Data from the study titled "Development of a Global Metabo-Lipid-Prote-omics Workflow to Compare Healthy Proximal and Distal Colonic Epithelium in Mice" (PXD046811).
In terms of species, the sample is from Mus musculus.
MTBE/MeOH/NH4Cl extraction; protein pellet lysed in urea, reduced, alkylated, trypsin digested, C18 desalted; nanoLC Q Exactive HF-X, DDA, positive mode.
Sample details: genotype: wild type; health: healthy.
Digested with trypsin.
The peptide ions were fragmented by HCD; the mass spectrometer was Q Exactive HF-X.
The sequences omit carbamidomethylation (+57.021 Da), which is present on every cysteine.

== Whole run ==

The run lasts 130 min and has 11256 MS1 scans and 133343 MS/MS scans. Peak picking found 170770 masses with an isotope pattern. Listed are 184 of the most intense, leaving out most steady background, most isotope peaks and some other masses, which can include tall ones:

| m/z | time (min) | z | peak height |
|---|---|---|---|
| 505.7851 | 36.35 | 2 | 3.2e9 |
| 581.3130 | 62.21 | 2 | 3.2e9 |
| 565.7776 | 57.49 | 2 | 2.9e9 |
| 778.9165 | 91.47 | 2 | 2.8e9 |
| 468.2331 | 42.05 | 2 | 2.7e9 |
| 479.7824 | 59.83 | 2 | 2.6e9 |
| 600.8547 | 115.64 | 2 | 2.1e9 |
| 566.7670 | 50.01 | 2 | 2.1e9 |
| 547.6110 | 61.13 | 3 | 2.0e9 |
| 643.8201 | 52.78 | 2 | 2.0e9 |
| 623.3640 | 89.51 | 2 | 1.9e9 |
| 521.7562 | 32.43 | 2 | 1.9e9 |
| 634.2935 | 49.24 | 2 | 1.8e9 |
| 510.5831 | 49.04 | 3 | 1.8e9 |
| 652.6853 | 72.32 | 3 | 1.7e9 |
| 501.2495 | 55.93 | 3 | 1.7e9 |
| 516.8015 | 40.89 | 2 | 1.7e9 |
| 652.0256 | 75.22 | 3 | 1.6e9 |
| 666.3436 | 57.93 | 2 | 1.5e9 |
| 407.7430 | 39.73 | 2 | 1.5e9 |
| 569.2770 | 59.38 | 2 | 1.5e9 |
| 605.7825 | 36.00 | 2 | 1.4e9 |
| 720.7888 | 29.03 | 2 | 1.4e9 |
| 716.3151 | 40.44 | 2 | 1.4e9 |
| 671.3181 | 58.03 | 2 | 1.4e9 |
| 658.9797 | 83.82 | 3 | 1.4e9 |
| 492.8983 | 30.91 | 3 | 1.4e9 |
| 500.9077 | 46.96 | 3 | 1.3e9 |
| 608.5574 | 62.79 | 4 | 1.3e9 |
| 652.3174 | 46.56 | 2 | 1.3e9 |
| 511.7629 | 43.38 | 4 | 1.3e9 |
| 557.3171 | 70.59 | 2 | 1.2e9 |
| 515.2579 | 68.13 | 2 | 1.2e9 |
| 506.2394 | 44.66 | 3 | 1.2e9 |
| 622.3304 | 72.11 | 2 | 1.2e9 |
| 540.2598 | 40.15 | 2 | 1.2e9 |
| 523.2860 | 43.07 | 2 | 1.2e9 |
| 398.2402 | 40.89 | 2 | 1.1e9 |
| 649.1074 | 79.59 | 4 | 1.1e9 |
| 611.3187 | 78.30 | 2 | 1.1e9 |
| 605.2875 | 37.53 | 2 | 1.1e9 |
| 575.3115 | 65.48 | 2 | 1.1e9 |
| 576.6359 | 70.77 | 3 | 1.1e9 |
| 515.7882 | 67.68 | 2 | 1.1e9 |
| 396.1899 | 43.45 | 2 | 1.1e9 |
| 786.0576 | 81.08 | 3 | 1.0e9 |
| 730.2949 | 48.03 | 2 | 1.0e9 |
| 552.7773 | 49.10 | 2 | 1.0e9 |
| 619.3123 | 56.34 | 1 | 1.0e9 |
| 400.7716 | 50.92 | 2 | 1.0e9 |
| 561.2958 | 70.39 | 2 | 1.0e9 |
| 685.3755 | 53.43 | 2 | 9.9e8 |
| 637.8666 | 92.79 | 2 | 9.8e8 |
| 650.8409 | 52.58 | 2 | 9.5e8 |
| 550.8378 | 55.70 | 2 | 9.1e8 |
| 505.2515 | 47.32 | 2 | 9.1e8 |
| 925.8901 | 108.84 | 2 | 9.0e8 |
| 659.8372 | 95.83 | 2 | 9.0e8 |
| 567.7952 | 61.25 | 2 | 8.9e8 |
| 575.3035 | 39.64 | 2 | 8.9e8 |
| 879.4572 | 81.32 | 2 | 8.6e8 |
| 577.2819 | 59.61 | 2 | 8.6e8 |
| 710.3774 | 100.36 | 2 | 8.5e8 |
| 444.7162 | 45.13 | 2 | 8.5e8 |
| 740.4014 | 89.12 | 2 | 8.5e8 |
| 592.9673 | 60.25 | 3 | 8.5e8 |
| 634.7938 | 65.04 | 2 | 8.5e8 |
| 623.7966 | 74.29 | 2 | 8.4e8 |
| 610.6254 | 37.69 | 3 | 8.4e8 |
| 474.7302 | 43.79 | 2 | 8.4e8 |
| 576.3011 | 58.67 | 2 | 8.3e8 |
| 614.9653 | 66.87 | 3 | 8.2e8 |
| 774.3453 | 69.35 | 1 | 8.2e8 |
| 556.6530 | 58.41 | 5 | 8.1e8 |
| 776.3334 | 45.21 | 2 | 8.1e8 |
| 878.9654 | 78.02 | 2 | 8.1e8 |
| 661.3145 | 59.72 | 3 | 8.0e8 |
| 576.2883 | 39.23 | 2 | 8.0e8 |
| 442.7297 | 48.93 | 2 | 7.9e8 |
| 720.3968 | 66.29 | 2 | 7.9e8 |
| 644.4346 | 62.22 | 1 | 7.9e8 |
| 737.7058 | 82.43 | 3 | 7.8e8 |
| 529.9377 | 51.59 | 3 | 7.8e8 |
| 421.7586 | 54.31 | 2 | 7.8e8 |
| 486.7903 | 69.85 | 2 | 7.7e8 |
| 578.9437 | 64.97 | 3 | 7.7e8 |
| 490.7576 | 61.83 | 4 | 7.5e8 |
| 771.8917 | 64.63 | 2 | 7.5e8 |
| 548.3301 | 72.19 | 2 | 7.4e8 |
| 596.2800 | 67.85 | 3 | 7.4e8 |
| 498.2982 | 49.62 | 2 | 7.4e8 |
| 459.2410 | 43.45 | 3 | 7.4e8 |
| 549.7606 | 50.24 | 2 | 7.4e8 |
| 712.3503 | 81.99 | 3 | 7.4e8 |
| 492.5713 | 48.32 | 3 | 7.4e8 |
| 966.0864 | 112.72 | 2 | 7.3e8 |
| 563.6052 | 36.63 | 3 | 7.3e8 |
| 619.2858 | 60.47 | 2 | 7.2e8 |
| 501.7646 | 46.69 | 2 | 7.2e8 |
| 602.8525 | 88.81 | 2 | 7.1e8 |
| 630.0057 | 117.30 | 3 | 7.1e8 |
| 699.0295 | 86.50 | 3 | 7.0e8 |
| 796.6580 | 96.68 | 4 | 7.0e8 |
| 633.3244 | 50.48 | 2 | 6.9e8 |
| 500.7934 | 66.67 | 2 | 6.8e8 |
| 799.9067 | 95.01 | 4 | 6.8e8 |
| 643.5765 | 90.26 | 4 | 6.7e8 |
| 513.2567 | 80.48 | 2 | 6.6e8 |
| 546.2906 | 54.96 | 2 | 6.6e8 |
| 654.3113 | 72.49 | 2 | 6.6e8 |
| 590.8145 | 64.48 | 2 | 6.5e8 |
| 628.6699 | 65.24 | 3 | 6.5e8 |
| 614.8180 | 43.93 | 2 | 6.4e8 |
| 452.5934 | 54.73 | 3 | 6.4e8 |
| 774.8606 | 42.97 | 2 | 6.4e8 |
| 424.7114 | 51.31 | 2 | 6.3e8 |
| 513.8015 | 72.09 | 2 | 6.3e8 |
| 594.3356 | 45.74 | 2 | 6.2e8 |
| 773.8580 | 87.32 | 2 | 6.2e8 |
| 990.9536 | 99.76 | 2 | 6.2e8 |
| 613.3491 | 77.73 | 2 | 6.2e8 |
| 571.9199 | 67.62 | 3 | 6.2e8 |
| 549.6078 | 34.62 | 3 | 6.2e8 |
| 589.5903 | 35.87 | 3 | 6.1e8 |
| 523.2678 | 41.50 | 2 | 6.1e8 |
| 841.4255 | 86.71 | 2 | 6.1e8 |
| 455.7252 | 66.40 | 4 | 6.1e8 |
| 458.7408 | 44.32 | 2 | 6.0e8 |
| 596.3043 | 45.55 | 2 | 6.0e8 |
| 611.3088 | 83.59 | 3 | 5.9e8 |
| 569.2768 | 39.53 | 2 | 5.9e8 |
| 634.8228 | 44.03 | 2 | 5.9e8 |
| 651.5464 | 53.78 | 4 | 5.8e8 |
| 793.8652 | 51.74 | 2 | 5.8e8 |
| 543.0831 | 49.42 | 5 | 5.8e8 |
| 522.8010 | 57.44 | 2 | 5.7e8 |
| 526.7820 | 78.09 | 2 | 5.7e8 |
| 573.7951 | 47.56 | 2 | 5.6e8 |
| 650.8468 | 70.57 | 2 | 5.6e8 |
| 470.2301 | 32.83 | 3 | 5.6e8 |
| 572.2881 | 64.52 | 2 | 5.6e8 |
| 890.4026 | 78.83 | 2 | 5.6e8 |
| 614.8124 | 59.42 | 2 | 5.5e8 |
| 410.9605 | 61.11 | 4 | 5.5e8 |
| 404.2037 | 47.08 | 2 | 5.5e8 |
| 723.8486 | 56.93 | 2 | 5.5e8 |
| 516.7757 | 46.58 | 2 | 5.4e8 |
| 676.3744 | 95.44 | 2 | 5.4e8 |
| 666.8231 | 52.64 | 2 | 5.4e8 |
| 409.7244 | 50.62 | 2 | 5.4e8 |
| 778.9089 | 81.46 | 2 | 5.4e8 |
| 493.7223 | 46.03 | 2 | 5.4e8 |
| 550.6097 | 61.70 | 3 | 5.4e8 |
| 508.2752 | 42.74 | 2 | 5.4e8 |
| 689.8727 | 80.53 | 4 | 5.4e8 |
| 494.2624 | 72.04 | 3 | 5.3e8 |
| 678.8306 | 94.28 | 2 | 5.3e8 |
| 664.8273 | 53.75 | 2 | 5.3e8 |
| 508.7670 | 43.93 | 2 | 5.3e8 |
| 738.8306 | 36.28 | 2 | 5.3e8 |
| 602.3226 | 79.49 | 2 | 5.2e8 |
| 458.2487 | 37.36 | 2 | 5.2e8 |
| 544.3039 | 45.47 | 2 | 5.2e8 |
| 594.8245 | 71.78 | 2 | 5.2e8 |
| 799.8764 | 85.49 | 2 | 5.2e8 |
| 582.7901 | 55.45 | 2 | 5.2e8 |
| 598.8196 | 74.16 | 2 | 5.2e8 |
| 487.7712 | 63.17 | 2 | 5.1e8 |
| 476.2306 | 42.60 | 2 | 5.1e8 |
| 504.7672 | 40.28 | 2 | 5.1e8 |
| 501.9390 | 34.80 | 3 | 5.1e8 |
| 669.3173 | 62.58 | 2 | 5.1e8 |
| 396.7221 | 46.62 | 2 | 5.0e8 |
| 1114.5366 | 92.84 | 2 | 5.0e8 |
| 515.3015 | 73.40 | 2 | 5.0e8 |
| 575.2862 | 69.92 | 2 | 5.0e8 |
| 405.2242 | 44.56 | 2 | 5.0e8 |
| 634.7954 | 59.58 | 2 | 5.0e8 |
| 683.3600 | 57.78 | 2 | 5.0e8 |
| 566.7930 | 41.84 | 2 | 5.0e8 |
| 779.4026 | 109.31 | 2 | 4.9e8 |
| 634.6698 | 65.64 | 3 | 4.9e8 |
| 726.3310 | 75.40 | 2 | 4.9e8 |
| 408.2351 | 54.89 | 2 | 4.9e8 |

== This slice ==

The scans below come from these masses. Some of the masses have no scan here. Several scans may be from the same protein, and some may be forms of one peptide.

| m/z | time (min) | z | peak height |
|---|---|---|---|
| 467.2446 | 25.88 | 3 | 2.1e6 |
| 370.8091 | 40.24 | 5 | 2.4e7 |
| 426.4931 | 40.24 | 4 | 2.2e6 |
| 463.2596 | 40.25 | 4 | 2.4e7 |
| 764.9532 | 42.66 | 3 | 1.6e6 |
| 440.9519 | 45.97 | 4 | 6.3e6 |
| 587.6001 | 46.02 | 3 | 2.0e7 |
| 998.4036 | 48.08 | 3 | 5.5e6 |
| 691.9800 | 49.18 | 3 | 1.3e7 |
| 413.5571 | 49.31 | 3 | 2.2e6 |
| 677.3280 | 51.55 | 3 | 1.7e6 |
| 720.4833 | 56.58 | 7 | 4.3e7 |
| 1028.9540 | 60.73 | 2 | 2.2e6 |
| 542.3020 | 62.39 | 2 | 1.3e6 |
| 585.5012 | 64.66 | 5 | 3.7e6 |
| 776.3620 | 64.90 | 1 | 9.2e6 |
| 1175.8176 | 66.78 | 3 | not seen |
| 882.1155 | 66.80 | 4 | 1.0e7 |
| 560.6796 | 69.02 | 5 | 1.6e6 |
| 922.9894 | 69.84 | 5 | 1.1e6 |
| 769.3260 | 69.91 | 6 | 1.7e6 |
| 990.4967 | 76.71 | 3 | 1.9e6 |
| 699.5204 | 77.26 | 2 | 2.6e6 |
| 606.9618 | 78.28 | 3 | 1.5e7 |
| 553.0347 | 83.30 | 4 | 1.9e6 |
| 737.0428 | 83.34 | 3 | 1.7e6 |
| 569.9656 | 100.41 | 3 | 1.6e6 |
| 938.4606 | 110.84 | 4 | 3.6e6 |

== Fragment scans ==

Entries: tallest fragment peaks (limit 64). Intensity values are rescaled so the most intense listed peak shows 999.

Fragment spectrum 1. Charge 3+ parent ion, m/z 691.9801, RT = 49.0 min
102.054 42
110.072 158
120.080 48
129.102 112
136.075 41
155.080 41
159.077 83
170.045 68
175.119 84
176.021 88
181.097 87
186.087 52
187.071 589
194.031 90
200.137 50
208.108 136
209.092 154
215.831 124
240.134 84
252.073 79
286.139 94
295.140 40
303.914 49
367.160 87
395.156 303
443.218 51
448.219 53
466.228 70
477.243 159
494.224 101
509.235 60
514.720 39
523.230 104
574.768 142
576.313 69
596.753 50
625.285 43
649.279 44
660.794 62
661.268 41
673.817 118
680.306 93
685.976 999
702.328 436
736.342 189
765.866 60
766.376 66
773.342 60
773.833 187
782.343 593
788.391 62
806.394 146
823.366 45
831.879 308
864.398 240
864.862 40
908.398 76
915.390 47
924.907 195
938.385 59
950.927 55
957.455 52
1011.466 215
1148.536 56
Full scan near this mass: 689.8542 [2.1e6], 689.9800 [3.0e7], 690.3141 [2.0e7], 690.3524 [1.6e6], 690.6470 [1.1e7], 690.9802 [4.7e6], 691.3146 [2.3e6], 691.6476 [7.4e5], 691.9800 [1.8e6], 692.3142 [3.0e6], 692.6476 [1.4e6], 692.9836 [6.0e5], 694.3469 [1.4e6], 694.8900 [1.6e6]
First choice: QPGEVCGPTHFQCVSTNR 99%
Protein: Basement membrane-specific heparan sulfate proteoglycan core protein (Hspg2, Q05793)
Assignments: 175.119 y1 | 477.243 y4 | 576.313 y5 | 736.342 y6 | 864.398 y7 | 1011.466 y8 | 1148.536 y9 | 574.768 y9++ | 625.285 y10++ | 673.817 y11++ | 702.328 y12++ | 782.343 y13++ | 831.879 y14++ | 924.907 y16++ | 773.342 y13-H2O++ | 773.833 y13-NH3++ | 823.366 y14-NH3++ | 208.108 b2-H2O | 209.092 b2-NH3 | 395.156 b4-NH3 | 494.224 b5-NH3 | 908.398 b9-H2O | 523.230 b10-H2O++ | 660.794 b12-H2O++ | 685.976 precursor-H2O+++ | 155.080 internal PG | 159.077 internal GE-CO | 187.071 internal GE | 286.139 internal GEV | 102.054 imm E | 110.072 imm H | 120.080 imm F

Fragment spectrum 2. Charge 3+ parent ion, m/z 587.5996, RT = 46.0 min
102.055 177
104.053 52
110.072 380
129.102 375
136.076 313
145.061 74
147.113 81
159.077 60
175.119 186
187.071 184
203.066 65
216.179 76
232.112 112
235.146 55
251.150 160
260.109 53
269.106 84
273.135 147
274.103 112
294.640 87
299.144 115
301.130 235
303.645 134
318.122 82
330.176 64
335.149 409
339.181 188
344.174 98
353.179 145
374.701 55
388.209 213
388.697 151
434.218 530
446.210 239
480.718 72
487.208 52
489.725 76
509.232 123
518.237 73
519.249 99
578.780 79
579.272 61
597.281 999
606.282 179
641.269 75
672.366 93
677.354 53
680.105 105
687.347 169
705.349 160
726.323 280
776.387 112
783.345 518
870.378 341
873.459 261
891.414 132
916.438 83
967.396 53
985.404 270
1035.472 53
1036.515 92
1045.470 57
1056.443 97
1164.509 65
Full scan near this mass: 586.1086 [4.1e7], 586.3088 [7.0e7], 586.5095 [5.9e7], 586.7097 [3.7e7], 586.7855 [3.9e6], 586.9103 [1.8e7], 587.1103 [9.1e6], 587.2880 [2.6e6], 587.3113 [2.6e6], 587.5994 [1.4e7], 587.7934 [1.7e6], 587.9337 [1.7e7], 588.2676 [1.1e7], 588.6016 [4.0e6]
First choice: LHHMSVADSGEYVCR 99%
Protein: Basement membrane-specific heparan sulfate proteoglycan core protein (Hspg2, Q05793)
Assignments: 175.119 y1 | 335.149 y2 | 434.218 y3 | 597.281 y4 | 299.144 y4++ | 726.323 y5 | 783.345 y6 | 870.378 y7 | 985.404 y8 | 1056.443 y9 | 251.150 b2 | 388.209 b3 | 519.249 b4 | 606.282 b5 | 303.645 b5++ | 705.349 b6 | 353.179 b6++ | 776.387 b7 | 388.697 b7++ | 891.414 b8 | 446.210 b8++ | 489.725 b9++ | 1035.472 b10 | 518.237 b10++ | 1164.509 b11 | 318.122 y2-NH3 | 579.272 y4-H2O | 967.396 y8-H2O | 294.640 b5-H2O++ | 344.174 b6-H2O++ | 480.718 b9-H2O++ | 509.232 b10-H2O++ | 677.354 a6 | 145.061 internal SG | 159.077 internal AD-CO | 187.071 internal AD | 203.066 internal DS | 269.106 internal HM | 274.103 internal ADS | 102.055 imm E | 104.053 imm M | 110.072 imm H | 136.076 imm Y

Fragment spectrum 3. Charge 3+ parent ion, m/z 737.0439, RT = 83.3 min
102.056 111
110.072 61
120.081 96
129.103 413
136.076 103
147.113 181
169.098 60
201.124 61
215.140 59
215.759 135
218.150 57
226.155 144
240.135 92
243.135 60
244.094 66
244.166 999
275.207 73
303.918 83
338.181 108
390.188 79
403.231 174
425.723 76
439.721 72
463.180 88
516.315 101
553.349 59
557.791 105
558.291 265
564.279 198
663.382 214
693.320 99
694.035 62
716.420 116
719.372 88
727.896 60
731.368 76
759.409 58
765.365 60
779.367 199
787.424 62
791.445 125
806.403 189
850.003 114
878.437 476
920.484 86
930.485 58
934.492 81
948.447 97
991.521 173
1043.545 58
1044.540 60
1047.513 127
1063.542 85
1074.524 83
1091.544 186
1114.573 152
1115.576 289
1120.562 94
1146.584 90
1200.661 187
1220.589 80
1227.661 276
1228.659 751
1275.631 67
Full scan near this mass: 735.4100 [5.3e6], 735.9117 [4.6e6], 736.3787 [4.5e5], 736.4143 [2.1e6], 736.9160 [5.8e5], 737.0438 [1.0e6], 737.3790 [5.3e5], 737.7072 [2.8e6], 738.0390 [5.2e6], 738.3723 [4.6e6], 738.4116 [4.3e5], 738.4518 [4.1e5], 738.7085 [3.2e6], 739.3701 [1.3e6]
First choice: EFREVSEAVVEKLEPEYR 90%
Protein: Basement membrane-specific heparan sulfate proteoglycan core protein (Hspg2, Q05793)
Assignments: 338.181 y2 | 564.279 y4 | 693.320 y5 | 806.403 y6 | 934.492 y7 | 1063.542 y8 | 948.447 b8 | 1047.513 b9 | 1146.584 b10 | 1275.631 b11 | 102.056 a1 | 731.368 precursor-NH3+++ | 120.081 imm F | 136.076 imm Y
Apparently also in the isolation window: LGEHNIDVLEGNEQFINAAK/3 at m/z 737.71, with 147.113 y1 | 218.150 y2 | 403.231 y4 | 516.315 y5 | 663.382 y6 | 779.367 b7 | 791.445 y7 | 878.437 b8 | 920.484 y8 | 991.521 b9 | 1091.544 y10 | 1120.562 b10 | 1220.589 y11

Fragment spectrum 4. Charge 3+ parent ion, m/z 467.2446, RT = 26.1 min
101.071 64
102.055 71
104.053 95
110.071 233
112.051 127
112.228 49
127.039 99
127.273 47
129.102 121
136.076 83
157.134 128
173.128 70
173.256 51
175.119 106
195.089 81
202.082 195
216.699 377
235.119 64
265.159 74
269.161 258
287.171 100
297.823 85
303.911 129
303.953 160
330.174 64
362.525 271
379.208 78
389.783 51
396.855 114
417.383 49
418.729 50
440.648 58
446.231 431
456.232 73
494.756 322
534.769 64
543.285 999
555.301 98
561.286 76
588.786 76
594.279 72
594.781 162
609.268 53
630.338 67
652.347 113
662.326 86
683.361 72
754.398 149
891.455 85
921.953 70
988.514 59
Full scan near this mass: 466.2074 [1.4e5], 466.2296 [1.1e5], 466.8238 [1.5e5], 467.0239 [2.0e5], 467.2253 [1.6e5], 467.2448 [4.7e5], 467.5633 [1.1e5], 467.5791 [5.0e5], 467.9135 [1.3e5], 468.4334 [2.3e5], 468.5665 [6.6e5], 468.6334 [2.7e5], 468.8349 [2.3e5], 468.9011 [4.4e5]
First choice: GGSLPPHAQVHGSR 99%
Protein: a variant or close relative of Basement membrane-specific heparan sulfate proteoglycan core protein (Hspg2, Q05793)
Assignments: 175.119 y1 | 456.232 y4 | 555.301 y5 | 683.361 y6 | 754.398 y7 | 891.455 y8 | 446.231 y8++ | 988.514 y9 | 494.756 y9++ | 543.285 y10++ | 202.082 b3 | 534.769 y10-NH3++ | 195.089 internal HG | 235.119 internal PH | 630.338 internal PPHAQV | 101.071 imm Q | 110.071 imm H

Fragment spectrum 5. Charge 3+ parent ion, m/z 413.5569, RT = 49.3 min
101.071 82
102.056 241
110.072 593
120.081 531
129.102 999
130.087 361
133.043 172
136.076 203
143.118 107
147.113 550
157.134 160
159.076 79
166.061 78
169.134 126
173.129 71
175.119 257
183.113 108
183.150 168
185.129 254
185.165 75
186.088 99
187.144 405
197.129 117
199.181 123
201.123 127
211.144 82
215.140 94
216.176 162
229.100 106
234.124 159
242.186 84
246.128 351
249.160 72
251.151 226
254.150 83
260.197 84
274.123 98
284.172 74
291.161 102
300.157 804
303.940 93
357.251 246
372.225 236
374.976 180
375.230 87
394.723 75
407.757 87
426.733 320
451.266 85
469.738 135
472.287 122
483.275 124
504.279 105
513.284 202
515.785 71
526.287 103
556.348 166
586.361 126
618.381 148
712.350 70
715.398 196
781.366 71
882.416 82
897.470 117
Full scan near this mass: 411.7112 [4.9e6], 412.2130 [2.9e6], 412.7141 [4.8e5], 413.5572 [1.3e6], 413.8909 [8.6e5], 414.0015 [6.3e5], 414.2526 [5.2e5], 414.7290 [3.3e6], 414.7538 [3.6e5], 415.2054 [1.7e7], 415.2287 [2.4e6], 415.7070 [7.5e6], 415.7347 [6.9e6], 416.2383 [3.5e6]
First choice: CLIHEGATPIK 99%
Protein: a variant or close relative of Basement membrane-specific heparan sulfate proteoglycan core protein (Hspg2, Q05793)
Assignments: 147.113 y1 | 260.197 y2 | 357.251 y3 | 586.361 y6 | 715.398 y7 | 426.733 y8++ | 483.275 y9++ | 274.123 b2 | 781.366 b7 | 882.416 b8 | 129.102 y1-H2O | 130.087 y1-NH3 | 242.186 y2-H2O | 133.043 a1 | 246.128 a2 | 102.056 imm E | 110.072 imm H

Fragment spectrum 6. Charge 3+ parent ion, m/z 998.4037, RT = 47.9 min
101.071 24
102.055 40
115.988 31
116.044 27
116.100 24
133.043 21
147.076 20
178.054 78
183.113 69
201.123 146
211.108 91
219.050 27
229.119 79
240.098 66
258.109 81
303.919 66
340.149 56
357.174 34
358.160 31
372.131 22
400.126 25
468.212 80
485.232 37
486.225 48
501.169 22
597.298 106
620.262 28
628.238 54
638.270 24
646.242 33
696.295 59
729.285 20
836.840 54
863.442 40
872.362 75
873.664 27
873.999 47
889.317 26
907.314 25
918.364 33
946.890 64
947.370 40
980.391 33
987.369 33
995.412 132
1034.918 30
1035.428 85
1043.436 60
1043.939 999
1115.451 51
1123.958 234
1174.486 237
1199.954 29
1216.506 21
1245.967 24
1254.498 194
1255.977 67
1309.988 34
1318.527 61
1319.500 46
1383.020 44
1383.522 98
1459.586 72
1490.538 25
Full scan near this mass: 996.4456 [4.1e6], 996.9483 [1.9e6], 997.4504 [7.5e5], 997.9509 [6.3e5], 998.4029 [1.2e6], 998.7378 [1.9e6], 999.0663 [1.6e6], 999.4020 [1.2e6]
First choice: EVEQCTCPPGYRGPSCQDCDTGYTR 99%
Protein: Basement membrane-specific heparan sulfate proteoglycan core protein (Hspg2, Q05793)
Assignments: 597.298 y5 | 872.362 y7 | 987.369 y8 | 1115.451 y9 | 1459.586 y12 | 836.840 y14++ | 918.364 y15++ | 946.890 y16++ | 995.412 y17++ | 1043.939 y18++ | 1123.958 y19++ | 1174.486 y20++ | 1254.498 y21++ | 1318.527 y22++ | 1383.020 y23++ | 229.119 b2 | 358.160 b3 | 486.225 b4 | 646.242 b5 | 907.314 b7 | 1034.918 y18-H2O++ | 1035.428 y18-NH3++ | 1245.967 y21-NH3++ | 1309.988 y22-NH3++ | 211.108 b2-H2O | 340.149 b3-H2O | 468.212 b4-H2O | 628.238 b5-H2O | 729.285 b6-H2O | 889.317 b7-H2O | 102.055 a1 | 201.123 a2 | 240.098 internal EQ-H2O | 258.109 internal EQ | 357.174 internal VEQ | 101.071 imm Q | 133.043 imm C(cam) | 1383.522 y23++ M+1

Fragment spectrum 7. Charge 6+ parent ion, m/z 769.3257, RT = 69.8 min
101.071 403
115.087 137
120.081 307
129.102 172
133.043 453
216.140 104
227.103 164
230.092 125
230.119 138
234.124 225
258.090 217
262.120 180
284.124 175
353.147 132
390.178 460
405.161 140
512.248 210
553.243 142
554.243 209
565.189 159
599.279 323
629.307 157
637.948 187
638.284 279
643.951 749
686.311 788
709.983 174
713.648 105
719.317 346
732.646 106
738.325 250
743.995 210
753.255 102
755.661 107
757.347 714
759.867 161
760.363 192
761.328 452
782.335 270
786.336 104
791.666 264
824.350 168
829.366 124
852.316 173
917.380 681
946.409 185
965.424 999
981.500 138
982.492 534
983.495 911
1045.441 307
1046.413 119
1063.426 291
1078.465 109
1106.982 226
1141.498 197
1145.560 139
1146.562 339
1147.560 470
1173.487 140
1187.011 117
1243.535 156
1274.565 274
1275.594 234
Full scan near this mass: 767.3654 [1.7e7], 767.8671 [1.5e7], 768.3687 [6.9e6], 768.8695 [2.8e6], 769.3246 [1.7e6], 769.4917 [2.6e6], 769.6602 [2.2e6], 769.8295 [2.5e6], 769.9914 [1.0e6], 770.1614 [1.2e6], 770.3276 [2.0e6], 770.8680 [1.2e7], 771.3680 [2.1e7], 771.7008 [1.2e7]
First choice: TCSHCRPHHFHLSASNPEGCLPCFCMGVTQQCASSSYSR 90%
Protein: a variant or close relative of Basement membrane-specific heparan sulfate proteoglycan core protein (Hspg2, Q05793)
Assignments: 512.248 y4 | 599.279 y5 | 686.311 y6 | 757.347 y7 | 917.380 y8 | 1045.441 y9 | 1063.426 y18++ | 1173.487 b9 | 829.366 b13++ | 553.243 b13+++ | 965.424 b16++ | 643.951 b16+++ | 1078.465 b18++ | 719.317 b18+++ | 1106.982 b19++ | 738.325 b19+++ | 1187.011 b20++ | 791.666 b20+++ | 1243.535 b21++ | 227.103 internal PE | 258.090 internal PC | 284.124 internal PEG | 405.161 internal PCF | 565.189 internal PCFC | 753.255 internal PCFCMG | 101.071 imm Q | 120.081 imm F | 133.043 imm C(cam)

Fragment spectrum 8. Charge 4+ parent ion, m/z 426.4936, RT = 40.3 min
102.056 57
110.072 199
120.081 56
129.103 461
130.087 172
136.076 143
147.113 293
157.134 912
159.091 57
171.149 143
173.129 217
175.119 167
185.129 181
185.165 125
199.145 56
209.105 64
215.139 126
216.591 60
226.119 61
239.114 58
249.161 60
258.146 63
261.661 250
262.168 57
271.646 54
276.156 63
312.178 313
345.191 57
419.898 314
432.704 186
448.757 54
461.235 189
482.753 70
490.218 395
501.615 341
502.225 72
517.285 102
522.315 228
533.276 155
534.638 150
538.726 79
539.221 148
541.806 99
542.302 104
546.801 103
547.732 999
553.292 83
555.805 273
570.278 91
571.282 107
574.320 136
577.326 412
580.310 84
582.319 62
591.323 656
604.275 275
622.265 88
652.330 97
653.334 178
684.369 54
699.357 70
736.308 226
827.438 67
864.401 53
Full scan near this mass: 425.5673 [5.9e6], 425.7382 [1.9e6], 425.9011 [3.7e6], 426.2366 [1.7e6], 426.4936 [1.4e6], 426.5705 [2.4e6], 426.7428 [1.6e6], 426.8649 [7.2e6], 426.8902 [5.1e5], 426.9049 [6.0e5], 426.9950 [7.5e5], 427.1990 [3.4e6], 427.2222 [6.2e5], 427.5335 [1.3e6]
First choice: TVTQRPRPSSAPLHR 80%
Protein: a variant or close relative of Basement membrane-specific heparan sulfate proteoglycan core protein (Hspg2, Q05793), if the peptide is right
Assignments: 175.119 y1 | 312.178 y2 | 522.315 y4 | 261.661 y4++ | 501.615 y13+++ | 534.638 y14+++ | 555.805 b10++ | 591.323 b11++ | 546.801 b10-H2O++ | 582.319 b11-H2O++ | 173.129 a2 | 110.072 imm H

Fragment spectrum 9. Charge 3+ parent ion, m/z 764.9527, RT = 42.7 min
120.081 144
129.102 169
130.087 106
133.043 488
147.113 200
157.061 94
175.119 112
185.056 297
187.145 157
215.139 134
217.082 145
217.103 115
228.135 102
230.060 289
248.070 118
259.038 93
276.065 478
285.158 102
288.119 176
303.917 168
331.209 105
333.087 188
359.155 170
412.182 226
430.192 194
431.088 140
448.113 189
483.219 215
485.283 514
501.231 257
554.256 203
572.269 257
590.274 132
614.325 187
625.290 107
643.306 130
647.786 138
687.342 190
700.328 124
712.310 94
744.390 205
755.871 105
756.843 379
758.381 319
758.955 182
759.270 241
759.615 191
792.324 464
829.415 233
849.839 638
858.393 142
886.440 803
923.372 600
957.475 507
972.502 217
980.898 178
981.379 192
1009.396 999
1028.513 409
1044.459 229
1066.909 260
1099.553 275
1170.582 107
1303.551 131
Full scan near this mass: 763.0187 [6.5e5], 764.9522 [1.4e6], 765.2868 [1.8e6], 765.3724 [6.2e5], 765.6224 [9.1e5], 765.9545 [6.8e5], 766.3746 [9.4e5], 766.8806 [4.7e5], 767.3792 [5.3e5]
First choice: CDGDFDCEDRTDEANCSVK 99%
Protein: Basement membrane-specific heparan sulfate proteoglycan core protein (Hspg2, Q05793)
Assignments: 147.113 y1 | 590.274 y10++ | 647.786 y11++ | 712.310 y12++ | 792.324 y13++ | 849.839 y14++ | 923.372 y15++ | 1009.396 y17++ | 1066.909 y18++ | 276.065 b2 | 333.087 b3 | 448.113 b4 | 129.102 y1-H2O | 130.087 y1-NH3 | 133.043 a1 | 248.070 a2 | 758.955 precursor-H2O+++ | 759.270 precursor-NH3+++ | 120.081 imm F
Apparently also in the isolation window: SEAAAAAAGAASDPAAAR/2 at m/z 764.87, with 175.119 y1 | 217.082 b2 | 288.119 b3 | 359.155 b4 | 430.192 b5 | 485.283 y5 | 501.231 b6 | 572.269 b7 | 643.306 b8 | 687.342 y7 | 700.328 b9 | 758.381 y8 | 829.415 y9 | 886.440 y10 | 957.475 y11 | 1028.513 y12 | 1044.459 b13 | 1099.553 y13 | 1170.582 y14

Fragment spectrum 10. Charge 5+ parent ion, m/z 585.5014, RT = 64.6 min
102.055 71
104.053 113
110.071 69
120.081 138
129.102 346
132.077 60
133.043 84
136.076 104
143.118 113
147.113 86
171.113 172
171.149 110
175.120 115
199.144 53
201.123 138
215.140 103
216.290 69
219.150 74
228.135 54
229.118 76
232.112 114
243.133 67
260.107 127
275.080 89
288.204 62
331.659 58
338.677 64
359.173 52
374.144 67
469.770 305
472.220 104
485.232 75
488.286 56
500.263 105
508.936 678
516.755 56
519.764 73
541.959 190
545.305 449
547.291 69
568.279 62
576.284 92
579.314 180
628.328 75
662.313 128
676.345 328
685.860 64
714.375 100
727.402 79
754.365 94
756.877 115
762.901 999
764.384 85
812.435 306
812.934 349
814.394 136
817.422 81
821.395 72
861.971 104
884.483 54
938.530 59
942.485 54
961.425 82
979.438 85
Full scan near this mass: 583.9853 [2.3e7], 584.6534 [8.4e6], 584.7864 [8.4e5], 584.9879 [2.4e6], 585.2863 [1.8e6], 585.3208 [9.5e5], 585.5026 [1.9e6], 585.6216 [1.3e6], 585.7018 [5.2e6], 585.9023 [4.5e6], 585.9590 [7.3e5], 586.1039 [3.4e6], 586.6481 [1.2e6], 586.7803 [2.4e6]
First choice: VAEGQTLDLNCVVPGHAHAQVTWHKR 90%
Protein: Basement membrane-specific heparan sulfate proteoglycan core protein (Hspg2, Q05793)
Assignments: 175.120 y1 | 727.402 y5 | 685.860 y11++ | 714.375 y12++ | 762.901 y13++ | 508.936 y13+++ | 812.435 y14++ | 541.959 y14+++ | 861.971 y15++ | 628.328 y16+++ | 171.113 b2 | 485.232 b5 | 814.394 b8 | 568.279 b6-H2O | 143.118 a2 | 359.173 internal CVV | 102.055 imm E | 110.071 imm H | 133.043 imm C(cam) | 812.934 y14++ M+1

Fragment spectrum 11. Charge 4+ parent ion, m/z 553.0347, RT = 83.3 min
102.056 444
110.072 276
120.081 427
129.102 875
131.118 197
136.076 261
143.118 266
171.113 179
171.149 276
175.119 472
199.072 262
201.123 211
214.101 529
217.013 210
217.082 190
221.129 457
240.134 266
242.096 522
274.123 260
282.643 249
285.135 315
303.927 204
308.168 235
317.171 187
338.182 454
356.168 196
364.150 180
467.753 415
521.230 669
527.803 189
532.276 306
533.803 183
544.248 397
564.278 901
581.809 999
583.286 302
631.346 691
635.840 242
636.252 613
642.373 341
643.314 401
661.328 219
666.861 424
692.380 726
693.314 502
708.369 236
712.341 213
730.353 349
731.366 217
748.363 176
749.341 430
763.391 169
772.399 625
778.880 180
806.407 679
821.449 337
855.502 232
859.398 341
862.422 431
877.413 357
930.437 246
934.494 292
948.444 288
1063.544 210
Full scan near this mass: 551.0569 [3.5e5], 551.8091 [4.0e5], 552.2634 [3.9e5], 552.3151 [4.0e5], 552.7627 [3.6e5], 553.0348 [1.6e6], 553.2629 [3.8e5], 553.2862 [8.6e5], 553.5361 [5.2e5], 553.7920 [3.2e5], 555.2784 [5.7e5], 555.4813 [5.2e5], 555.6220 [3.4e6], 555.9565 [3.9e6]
Same neutral mass as scan 3, at another charge and at about the same time. Shared peaks include scan 3's b8, y2, y4, y5, y6, y7 and y8.
First choice: EFREVSEAVVEKLEPEYR 99%
Protein: Basement membrane-specific heparan sulfate proteoglycan core protein (Hspg2, Q05793)
Assignments: 175.119 y1 | 338.182 y2 | 564.278 y4 | 282.643 y4++ | 693.314 y5 | 806.407 y6 | 934.494 y7 | 467.753 y7++ | 1063.544 y8 | 532.276 y8++ | 581.809 y9++ | 631.346 y10++ | 666.861 y11++ | 661.328 b5 | 748.363 b6 | 877.413 b7 | 948.444 b8 | 544.248 b4-H2O | 643.314 b5-H2O | 730.353 b6-H2O | 859.398 b7-H2O | 930.437 b8-H2O | 102.056 a1 | 143.118 internal AV-CO | 171.113 internal AV | 199.072 internal SE-H2O | 217.082 internal SE | 120.081 imm F | 136.076 imm Y

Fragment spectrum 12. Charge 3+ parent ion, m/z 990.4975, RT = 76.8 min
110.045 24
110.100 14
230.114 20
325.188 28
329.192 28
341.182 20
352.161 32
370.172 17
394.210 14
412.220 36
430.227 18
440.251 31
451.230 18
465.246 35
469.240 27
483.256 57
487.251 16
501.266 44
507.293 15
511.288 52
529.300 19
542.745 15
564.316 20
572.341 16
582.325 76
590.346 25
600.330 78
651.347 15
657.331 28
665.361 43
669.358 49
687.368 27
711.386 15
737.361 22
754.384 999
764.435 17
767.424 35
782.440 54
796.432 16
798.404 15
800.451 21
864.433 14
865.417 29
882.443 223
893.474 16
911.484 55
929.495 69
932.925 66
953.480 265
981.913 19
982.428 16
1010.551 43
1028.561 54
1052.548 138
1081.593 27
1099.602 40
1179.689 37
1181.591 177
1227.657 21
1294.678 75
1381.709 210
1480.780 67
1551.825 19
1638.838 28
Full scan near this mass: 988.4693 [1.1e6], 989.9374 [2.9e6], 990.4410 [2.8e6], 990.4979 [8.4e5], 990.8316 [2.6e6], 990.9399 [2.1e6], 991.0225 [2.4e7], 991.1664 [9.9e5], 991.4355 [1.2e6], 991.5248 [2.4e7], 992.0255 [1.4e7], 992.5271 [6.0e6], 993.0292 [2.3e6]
First choice: AASISAVSLEVAQPGPSSGPRALEVEECR isolated at M+2 85%
Protein: a variant or close relative of Basement membrane-specific heparan sulfate proteoglycan core protein (Hspg2, Q05793)
Assignments: 230.114 b3 | 430.227 b5 | 501.266 b6 | 600.330 b7 | 687.368 b8 | 800.451 b9 | 929.495 b10 | 1028.561 b11 | 1099.602 b12 | 1227.657 b13 | 325.188 b4-H2O | 412.220 b5-H2O | 483.256 b6-H2O | 582.325 b7-H2O | 669.358 b8-H2O | 782.440 b9-H2O | 911.484 b10-H2O | 1010.551 b11-H2O | 1081.593 b12-H2O | 572.341 a7

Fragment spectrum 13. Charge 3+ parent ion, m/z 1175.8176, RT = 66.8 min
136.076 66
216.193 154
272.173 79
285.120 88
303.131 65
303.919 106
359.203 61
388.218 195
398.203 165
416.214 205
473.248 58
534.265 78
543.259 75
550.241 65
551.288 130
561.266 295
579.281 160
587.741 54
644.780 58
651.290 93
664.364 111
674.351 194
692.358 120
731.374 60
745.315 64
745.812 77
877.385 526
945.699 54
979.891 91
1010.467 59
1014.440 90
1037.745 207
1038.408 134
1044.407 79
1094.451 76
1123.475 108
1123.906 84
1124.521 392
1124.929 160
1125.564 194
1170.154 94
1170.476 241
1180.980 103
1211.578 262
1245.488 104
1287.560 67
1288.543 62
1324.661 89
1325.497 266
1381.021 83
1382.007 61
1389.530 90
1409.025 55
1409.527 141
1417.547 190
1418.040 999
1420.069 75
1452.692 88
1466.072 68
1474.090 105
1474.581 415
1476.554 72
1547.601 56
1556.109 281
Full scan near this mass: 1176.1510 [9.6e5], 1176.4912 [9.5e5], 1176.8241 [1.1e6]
First choice: TGSGLYLGQCELCECNGHSDLCHPETGACSR 90%
Protein: Basement membrane-specific heparan sulfate proteoglycan core protein (Hspg2, Q05793)
Assignments: 550.241 y5 | 651.290 y6 | 877.385 y8 | 1014.440 y9 | 587.741 y10++ | 1287.560 y11 | 745.315 y13++ | 1417.547 y24++ | 1474.090 y25++ | 303.131 b4 | 416.214 b5 | 579.281 b6 | 692.358 b7 | 1409.025 y24-NH3++ | 285.120 b4-H2O | 398.203 b5-H2O | 561.266 b6-H2O | 674.351 b7-H2O | 731.374 b8-H2O | 388.218 a5 | 664.364 a7 | 1170.154 precursor-NH3+++ | 136.076 imm Y | 745.812 y13++ M+1 | 1409.527 y24-NH3++ M+1

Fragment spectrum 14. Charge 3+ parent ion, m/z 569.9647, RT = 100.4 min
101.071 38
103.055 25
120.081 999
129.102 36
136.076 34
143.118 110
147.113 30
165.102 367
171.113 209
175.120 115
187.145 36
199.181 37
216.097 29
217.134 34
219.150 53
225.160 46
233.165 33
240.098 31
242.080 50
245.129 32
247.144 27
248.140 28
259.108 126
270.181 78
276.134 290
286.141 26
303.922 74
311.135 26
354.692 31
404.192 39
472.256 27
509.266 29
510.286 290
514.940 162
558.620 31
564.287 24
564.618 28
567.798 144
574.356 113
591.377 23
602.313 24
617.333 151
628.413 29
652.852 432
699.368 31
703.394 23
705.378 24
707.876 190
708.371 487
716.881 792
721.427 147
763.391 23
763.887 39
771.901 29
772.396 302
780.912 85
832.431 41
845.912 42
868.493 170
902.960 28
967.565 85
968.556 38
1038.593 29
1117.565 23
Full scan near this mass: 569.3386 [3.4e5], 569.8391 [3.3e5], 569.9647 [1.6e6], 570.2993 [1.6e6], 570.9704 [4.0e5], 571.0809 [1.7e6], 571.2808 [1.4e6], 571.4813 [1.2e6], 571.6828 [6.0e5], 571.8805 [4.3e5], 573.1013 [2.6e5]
First choice: FQQAVDAVEEFLRR 99%
Protein: Cytokine-like nuclear factor N-PAC (Glyr1, Q922P9)
Assignments: 175.120 y1 | 591.377 y4 | 510.286 y8++ | 567.798 y9++ | 617.333 y10++ | 652.852 y11++ | 716.881 y12++ | 780.912 y13++ | 276.134 b2 | 404.192 b3 | 703.394 y5-NH3 | 832.431 y6-NH3 | 1117.565 y9-NH3 | 707.876 y12-H2O++ | 708.371 y12-NH3++ | 771.901 y13-H2O++ | 772.396 y13-NH3++ | 259.108 b2-NH3 | 248.140 a2 | 564.287 precursor-NH3+++ | 286.141 internal AVD | 101.071 imm Q | 120.081 imm F | 564.618 precursor-NH3+++ M+1
Apparently also in the isolation window: VAVFFGGLSIK/2 at m/z 569.34, with 147.113 y1 | 171.113 b2 | 270.181 b3 | 574.356 y6 | 721.427 y7 | 868.493 y8 | 967.565 y9 | 1038.593 y10

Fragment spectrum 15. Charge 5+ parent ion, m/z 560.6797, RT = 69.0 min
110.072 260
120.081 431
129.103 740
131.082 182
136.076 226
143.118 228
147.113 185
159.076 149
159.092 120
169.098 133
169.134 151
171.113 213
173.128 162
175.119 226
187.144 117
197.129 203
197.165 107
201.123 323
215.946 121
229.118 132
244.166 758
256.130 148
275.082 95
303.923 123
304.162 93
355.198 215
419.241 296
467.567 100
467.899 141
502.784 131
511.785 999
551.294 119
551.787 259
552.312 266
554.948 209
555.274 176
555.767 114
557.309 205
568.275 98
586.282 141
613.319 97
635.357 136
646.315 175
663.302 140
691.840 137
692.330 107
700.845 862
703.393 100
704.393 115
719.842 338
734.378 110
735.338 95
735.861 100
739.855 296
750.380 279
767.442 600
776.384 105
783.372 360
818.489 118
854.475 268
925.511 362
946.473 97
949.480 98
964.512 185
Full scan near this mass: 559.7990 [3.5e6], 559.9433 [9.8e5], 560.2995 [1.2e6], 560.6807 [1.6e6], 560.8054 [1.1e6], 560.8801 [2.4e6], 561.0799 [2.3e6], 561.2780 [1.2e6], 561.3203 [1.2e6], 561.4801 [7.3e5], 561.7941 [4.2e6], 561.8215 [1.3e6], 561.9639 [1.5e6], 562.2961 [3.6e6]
First choice: VAEGQTLDLNCVVPGHAHAQVTW[Dioxidation]HK 35%
Protein: Basement membrane-specific heparan sulfate proteoglycan core protein (Hspg2, Q05793), if the peptide is right
Assignments: 147.113 y1 | 555.274 y9++ | 700.845 y12++ | 467.567 y12+++ | 750.380 y13++ | 171.113 b2 | 586.282 b6 | 129.103 y1-H2O | 691.840 y12-H2O++ | 692.330 y12-NH3++ | 568.275 b6-H2O | 143.118 a2 | 110.072 imm H | 159.092 imm W | 467.899 y12+++ M+1

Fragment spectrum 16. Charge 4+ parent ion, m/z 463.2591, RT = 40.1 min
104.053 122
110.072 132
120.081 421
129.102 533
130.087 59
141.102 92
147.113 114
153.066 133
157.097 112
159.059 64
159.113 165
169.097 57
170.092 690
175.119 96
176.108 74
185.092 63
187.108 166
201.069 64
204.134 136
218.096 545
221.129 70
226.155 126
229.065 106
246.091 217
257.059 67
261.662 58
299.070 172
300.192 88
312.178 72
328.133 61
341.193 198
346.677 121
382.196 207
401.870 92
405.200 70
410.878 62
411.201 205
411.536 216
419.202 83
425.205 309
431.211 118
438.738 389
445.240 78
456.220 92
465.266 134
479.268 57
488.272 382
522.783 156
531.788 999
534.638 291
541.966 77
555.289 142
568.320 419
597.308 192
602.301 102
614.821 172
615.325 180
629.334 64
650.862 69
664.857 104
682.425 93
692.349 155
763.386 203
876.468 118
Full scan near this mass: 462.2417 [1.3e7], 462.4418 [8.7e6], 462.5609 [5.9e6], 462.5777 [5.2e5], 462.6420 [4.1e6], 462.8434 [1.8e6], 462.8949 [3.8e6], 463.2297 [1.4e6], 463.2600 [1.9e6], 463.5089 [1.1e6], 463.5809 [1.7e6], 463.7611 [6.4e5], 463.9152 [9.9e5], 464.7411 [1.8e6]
First choice: FTVTQRPRPSSAPLHR 90%
Protein: a variant or close relative of Basement membrane-specific heparan sulfate proteoglycan core protein (Hspg2, Q05793)
Assignments: 175.119 y1 | 312.178 y2 | 261.662 y4++ | 534.638 y14+++ | 568.320 y15+++ | 629.334 b11++ | 664.857 b12++ | 221.129 a2 | 110.072 imm H | 120.081 imm F

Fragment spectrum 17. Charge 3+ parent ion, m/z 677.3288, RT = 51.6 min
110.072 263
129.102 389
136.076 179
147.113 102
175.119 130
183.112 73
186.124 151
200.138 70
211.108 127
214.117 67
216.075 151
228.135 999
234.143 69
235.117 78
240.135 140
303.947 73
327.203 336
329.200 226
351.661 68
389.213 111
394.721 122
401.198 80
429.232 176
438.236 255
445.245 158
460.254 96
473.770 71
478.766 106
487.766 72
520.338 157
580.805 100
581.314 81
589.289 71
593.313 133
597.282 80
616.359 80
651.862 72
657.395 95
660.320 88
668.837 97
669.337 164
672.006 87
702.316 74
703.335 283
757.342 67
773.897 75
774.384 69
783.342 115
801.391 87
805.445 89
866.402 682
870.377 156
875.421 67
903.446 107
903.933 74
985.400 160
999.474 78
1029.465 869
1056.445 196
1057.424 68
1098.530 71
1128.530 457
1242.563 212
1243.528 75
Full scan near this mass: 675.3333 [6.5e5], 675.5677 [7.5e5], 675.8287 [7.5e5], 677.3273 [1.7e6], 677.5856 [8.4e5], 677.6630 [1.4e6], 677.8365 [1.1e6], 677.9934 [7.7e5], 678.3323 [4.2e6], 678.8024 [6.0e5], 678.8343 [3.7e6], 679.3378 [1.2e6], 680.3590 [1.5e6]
Compared with scan 2, the neutral mass is about 269.19 Da heavier. Shared peaks include scan 2's y1, y4, y6, y7, y8 and y9. Shifted by that mass, divided by the ion's charge: scan 2's b2 to 520.338 (b4 here), b3 to 657.395 (b5 here), b5++ to 438.236 (b7++ here), b6++ to 487.766 (b8++ here), b8++ to 580.805 (b10++ here).
First choice: LRLHHMSVADSGEYVCR 99%
Protein: Basement membrane-specific heparan sulfate proteoglycan core protein (Hspg2, Q05793)
Assignments: 175.119 y1 | 597.282 y4 | 783.342 y6 | 870.377 y7 | 985.400 y8 | 1056.445 y9 | 520.338 b4 | 657.395 b5 | 329.200 b5++ | 394.721 b6++ | 438.236 b7++ | 487.766 b8++ | 580.805 b10++ | 429.232 b7-H2O++ | 478.766 b8-H2O++ | 110.072 imm H | 136.076 imm Y

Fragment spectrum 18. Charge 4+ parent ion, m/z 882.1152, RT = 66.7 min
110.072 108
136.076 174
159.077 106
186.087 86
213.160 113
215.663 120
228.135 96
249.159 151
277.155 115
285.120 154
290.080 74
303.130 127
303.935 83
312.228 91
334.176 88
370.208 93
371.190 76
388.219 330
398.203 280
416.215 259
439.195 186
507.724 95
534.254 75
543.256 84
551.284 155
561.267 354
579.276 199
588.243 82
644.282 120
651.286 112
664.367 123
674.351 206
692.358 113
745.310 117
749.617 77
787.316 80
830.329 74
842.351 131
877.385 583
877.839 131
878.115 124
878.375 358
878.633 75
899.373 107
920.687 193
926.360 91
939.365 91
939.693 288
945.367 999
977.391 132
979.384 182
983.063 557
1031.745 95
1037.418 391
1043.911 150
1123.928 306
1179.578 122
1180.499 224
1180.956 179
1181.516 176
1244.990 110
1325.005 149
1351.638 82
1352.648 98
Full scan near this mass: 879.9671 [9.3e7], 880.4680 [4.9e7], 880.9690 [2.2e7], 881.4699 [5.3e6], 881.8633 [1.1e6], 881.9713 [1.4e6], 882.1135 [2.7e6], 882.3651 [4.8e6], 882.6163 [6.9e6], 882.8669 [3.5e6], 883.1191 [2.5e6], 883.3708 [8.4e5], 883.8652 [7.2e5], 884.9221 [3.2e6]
The same neutral mass as scan 13, at another charge and at about the same time. The peaks in common include that scan's b4, b5, b6, b7, y6, y8 and y13++.
First choice: TGSGLYLGQCELCECNGHSDLCHPETGACSR 99%
Protein: Basement membrane-specific heparan sulfate proteoglycan core protein (Hspg2, Q05793)
Assignments: 651.286 y6 | 877.385 y8 | 439.195 y8++ | 507.724 y9++ | 644.282 y11++ | 745.310 y13++ | 842.351 y15++ | 899.373 y16++ | 979.384 y17++ | 1043.911 y18++ | 1123.928 y19++ | 749.617 y19+++ | 787.316 y20+++ | 1244.990 y21++ | 830.329 y21+++ | 1325.005 y22++ | 926.360 y23+++ | 945.367 y24+++ | 983.063 y25+++ | 1037.418 y26+++ | 159.077 b2 | 303.130 b4 | 416.215 b5 | 579.276 b6 | 692.358 b7 | 285.120 b4-H2O | 398.203 b5-H2O | 561.267 b6-H2O | 674.351 b7-H2O | 388.219 a5 | 551.284 a6 | 664.367 a7 | 186.087 internal GQ | 249.159 internal LY-CO | 277.155 internal LY | 290.080 internal CE | 334.176 internal GLY | 110.072 imm H | 136.076 imm Y

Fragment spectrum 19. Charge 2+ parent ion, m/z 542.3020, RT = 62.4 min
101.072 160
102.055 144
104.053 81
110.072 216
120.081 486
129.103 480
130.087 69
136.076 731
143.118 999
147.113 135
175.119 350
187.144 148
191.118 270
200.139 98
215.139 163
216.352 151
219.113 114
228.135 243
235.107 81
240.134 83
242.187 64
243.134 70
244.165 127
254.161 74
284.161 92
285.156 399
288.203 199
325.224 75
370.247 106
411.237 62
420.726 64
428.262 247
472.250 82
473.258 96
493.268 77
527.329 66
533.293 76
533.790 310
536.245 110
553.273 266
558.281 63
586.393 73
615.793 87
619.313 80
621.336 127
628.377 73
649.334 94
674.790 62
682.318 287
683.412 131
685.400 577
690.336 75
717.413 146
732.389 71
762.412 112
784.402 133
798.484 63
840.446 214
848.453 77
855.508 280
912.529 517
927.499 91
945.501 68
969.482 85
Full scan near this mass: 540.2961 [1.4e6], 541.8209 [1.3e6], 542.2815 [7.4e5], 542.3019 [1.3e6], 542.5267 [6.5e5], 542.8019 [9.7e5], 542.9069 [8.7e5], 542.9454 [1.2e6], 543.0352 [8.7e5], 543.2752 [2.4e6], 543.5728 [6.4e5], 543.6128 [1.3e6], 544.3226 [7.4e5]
First choice: RSYEIIFR 99%
Protein: Basement membrane-specific heparan sulfate proteoglycan core protein (Hspg2, Q05793)
Assignments: 175.119 y1 | 840.446 y6 | 927.499 y7 | 536.245 b4 | 649.334 b5 | 762.412 b6 | 621.336 a5 | 533.293 precursor-H2O++ | 533.790 precursor-NH3++ | 102.055 imm E | 120.081 imm F | 136.076 imm Y
Apparently also in the isolation window: RPSPDEPMTNLELK/3 at m/z 542.94, with 147.113 y1 | 254.161 b2 | 553.273 b5 | 682.318 b6 | 717.413 y6 | 848.453 y7 | 945.501 y8

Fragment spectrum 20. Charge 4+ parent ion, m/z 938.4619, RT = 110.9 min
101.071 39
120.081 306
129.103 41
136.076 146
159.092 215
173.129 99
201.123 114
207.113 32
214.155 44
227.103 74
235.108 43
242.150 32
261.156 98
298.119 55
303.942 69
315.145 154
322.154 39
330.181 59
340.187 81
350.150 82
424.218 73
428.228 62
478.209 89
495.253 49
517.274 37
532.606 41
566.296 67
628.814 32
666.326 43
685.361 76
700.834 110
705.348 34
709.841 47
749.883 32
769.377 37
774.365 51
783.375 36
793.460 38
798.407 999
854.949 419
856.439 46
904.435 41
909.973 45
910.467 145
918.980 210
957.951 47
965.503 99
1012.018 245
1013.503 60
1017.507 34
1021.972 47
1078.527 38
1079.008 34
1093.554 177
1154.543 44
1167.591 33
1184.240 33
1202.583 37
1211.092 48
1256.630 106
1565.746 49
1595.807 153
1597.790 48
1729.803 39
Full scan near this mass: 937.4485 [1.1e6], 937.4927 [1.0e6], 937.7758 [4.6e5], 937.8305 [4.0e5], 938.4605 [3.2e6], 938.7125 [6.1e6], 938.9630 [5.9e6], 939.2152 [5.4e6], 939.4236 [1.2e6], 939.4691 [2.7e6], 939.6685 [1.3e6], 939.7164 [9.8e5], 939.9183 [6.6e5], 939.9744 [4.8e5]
First choice: LSFSNFAHLGQESFYWQLPEIYQGDKVAAYGGK 99%
Protein: Basement membrane-specific heparan sulfate proteoglycan core protein (Hspg2, Q05793)
Assignments: 261.156 y3 | 424.218 y4 | 495.253 y5 | 566.296 y6 | 793.460 y8 | 965.503 y10 | 1093.554 y11 | 1256.630 y12 | 628.814 y12++ | 685.361 y13++ | 749.883 y14++ | 1595.807 y15 | 798.407 y15++ | 532.606 y15+++ | 854.949 y16++ | 918.980 y17++ | 1012.018 y18++ | 1184.240 y31+++ | 201.123 b2 | 904.435 b8 | 1017.507 b9 | 1202.583 b11 | 666.326 b12++ | 709.841 b13++ | 1565.746 b14 | 783.375 b14++ | 957.951 b16++ | 1021.972 b17++ | 1078.527 b18++ | 129.103 y1-H2O | 909.973 y17-H2O++ | 910.467 y17-NH3++ | 330.181 b3-H2O | 700.834 b13-H2O++ | 774.365 b14-H2O++ | 173.129 a2 | 207.113 internal SF-CO | 214.155 internal QL-CO | 227.103 internal PE | 235.108 internal SF | 242.150 internal QL | 315.145 internal WQ | 322.154 internal YW-CO | 340.187 internal LPE | 350.150 internal YW | 428.228 internal WQL | 478.209 internal YWQ | 101.071 imm Q | 120.081 imm F | 136.076 imm Y | 159.092 imm W

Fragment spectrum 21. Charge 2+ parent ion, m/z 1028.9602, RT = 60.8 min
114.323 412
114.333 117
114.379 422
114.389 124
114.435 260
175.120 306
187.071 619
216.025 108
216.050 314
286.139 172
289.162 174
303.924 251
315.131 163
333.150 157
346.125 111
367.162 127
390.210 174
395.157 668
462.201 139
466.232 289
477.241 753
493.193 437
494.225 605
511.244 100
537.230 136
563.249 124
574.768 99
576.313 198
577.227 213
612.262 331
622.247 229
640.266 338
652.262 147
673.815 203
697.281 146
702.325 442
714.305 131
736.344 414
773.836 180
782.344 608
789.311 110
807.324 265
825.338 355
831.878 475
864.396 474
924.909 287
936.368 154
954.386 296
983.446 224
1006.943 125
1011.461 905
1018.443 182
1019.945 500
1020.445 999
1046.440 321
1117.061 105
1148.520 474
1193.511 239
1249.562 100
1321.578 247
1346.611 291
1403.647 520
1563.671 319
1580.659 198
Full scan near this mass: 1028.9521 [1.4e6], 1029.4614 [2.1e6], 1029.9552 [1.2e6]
Relative to scan 1, this peptide measures about 17.01 Da lighter. The peaks in common include that scan's y8, y9, y9++, y11++, y12++, y13++, y14++ and y16++.
First choice: [Gln->pyro-Glu]-QPGEVCGPTHFQCVSTNR 90%
Protein: Basement membrane-specific heparan sulfate proteoglycan core protein (Hspg2, Q05793)
Assignments: 175.120 y1 | 289.162 y2 | 390.210 y3 | 477.241 y4 | 576.313 y5 | 736.344 y6 | 864.396 y7 | 1011.461 y8 | 1148.520 y9 | 574.768 y9++ | 1249.562 y10 | 1346.611 y11 | 673.815 y11++ | 1403.647 y12 | 702.325 y12++ | 1563.671 y13 | 782.344 y13++ | 831.878 y14++ | 924.909 y16++ | 395.157 b4 | 494.225 b5 | 1046.440 b10 | 1193.511 b11 | 1321.578 b12 | 1580.659 b14 | 773.836 y13-NH3++ | 825.338 b15-H2O++ | 367.162 a4 | 466.232 a5 | 1018.443 a10 | 1019.945 precursor-H2O++ | 1020.445 precursor-NH3++ | 187.071 internal GE | 286.139 internal GEV

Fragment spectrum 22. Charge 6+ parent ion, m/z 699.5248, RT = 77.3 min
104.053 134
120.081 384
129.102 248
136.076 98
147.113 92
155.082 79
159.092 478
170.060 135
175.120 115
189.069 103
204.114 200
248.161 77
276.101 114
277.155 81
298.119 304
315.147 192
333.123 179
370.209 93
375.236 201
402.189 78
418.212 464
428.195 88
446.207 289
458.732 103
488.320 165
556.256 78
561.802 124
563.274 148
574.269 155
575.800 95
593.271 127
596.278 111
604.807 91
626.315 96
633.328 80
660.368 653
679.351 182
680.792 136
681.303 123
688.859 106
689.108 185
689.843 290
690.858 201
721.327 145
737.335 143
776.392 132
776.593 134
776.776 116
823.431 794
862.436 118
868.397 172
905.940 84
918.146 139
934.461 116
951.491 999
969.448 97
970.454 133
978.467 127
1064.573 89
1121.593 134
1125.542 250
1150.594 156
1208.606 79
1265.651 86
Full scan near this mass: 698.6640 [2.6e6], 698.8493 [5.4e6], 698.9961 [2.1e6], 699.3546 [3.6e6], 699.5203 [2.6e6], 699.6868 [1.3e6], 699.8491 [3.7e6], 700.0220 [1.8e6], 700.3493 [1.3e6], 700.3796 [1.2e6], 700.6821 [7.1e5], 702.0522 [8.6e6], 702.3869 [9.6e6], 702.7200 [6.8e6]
First choice: WQPTATEPVKDADPHFHHFLLSQTEKPAVCYQAITK isolated at M+1 60%
Protein: Cytokine-like nuclear factor N-PAC (Glyr1, Q922P9), if the peptide is right
Assignments: 147.113 y1 | 248.161 y2 | 1150.594 y10 | 575.800 y10++ | 862.436 y15++ | 918.146 y23+++ | 315.147 b2 | 129.102 y1-H2O | 298.119 b2-NH3 | 970.454 b17-H2O++ | 120.081 imm F | 136.076 imm Y | 159.092 imm W

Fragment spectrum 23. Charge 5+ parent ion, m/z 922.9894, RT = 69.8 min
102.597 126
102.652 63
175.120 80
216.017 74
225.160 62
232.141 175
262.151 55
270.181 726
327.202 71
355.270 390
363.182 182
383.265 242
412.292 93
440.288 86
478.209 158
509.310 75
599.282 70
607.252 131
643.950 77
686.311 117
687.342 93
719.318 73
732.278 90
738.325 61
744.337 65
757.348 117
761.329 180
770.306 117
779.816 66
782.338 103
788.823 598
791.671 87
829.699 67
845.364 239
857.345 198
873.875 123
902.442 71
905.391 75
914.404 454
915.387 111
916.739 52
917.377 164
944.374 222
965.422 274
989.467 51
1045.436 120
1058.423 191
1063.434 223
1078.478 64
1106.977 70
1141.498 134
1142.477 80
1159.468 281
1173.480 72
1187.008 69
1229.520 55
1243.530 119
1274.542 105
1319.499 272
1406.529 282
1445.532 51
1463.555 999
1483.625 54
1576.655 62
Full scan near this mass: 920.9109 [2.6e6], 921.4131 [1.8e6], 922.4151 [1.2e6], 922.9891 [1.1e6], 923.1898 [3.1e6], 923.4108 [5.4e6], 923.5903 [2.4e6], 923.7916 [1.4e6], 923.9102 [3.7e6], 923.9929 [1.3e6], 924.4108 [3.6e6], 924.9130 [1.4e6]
Same neutral mass as scan 7, at another charge and at about the same time. The peaks in common include that scan's b20+++, b21++, y5, y6, y7, y8, y9 and y18++.
First choice: TCSHCRPHHFHLSASNPEGCLPCFCMGVTQQCASSSYSR 90%
Protein: a variant or close relative of Basement membrane-specific heparan sulfate proteoglycan core protein (Hspg2, Q05793)
Assignments: 175.120 y1 | 262.151 y2 | 599.282 y5 | 686.311 y6 | 757.348 y7 | 917.377 y8 | 1045.436 y9 | 1274.542 y11 | 1063.434 y18++ | 1173.480 b9 | 965.422 b16++ | 643.950 b16+++ | 1078.478 b18++ | 719.318 b18+++ | 1106.977 b19++ | 738.325 b19+++ | 1187.008 b20++ | 791.671 b20+++ | 1243.530 b21++
Apparently also in the isolation window: VGLIGSCTNSSYEDMGR/2 at m/z 923.41, with 232.141 y2 | 270.181 b3 | 363.182 y3 | 383.265 b4 | 440.288 b5 | 478.209 y4 | 607.252 y5 | 857.345 y7 | 902.442 b9 | 944.374 y8 | 989.467 b10 | 1058.423 y9 | 1159.468 y10 | 1319.499 y11 | 1406.529 y12 | 1463.555 y13

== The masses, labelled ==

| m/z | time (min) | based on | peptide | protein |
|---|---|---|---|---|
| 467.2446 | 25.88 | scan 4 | GGSLPPHAQVHGSR | a variant or close relative of Hspg2 |
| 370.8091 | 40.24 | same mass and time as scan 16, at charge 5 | FTVTQRPRPSSAPLHR | a variant or close relative of Hspg2 |
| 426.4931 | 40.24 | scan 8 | TVTQRPRPSSAPLHR (uncertain) | a variant or close relative of Hspg2, if the peptide is right |
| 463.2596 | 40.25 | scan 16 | FTVTQRPRPSSAPLHR | a variant or close relative of Hspg2 |
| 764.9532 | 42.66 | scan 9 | CDGDFDCEDRTDEANCSVK | Hspg2 |
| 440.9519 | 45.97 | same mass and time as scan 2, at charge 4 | LHHMSVADSGEYVCR | Hspg2 |
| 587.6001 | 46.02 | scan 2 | LHHMSVADSGEYVCR | Hspg2 |
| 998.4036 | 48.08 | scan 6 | EVEQCTCPPGYRGPSCQDCDTGYTR | Hspg2 |
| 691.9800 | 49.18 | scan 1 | QPGEVCGPTHFQCVSTNR | Hspg2 |
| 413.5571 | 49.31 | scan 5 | CLIHEGATPIK | a variant or close relative of Hspg2 |
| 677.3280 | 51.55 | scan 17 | LRLHHMSVADSGEYVCR | Hspg2 |
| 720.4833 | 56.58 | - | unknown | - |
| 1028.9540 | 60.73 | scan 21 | [Gln->pyro-Glu]-QPGEVCGPTHFQCVSTNR | Hspg2 |
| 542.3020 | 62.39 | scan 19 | RSYEIIFR | Hspg2 |
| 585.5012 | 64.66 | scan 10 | VAEGQTLDLNCVVPGHAHAQVTWHKR | Hspg2 |
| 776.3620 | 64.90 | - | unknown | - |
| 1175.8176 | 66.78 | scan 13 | TGSGLYLGQCELCECNGHSDLCHPETGACSR | Hspg2 |
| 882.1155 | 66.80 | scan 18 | TGSGLYLGQCELCECNGHSDLCHPETGACSR | Hspg2 |
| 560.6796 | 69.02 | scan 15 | VAEGQTLDLNCVVPGHAHAQVTW[Dioxidation]HK (only a guess) | Hspg2, if the peptide is right |
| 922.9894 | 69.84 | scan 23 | TCSHCRPHHFHLSASNPEGCLPCFCMGVTQQCASSSYSR | a variant or close relative of Hspg2 |
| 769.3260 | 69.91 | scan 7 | TCSHCRPHHFHLSASNPEGCLPCFCMGVTQQCASSSYSR | a variant or close relative of Hspg2 |
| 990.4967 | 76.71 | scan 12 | AASISAVSLEVAQPGPSSGPRALEVEECR isolated at M+2 | a variant or close relative of Hspg2 |
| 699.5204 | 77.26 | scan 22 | WQPTATEPVKDADPHFHHFLLSQTEKPAVCYQAITK isolated at M+1 (uncertain) | Glyr1, if the peptide is right |
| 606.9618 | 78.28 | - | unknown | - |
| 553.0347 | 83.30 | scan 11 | EFREVSEAVVEKLEPEYR | Hspg2 |
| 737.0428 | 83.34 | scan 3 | EFREVSEAVVEKLEPEYR | Hspg2 |
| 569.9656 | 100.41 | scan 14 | FQQAVDAVEEFLRR | Glyr1 |
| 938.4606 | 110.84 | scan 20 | LSFSNFAHLGQESFYWQLPEIYQGDKVAAYGGK | Hspg2 |

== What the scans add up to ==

- Scans 1, 2, 3, 4, 5, 6, 7, 9, 10, 11, 12, 13, 16, 17, 18, 19, 20, 21 and 23: 15 peptides of Basement membrane-specific heparan sulfate proteoglycan core protein (Hspg2, Q05793) or of its close relatives. Scans 8 and 15 may belong here too.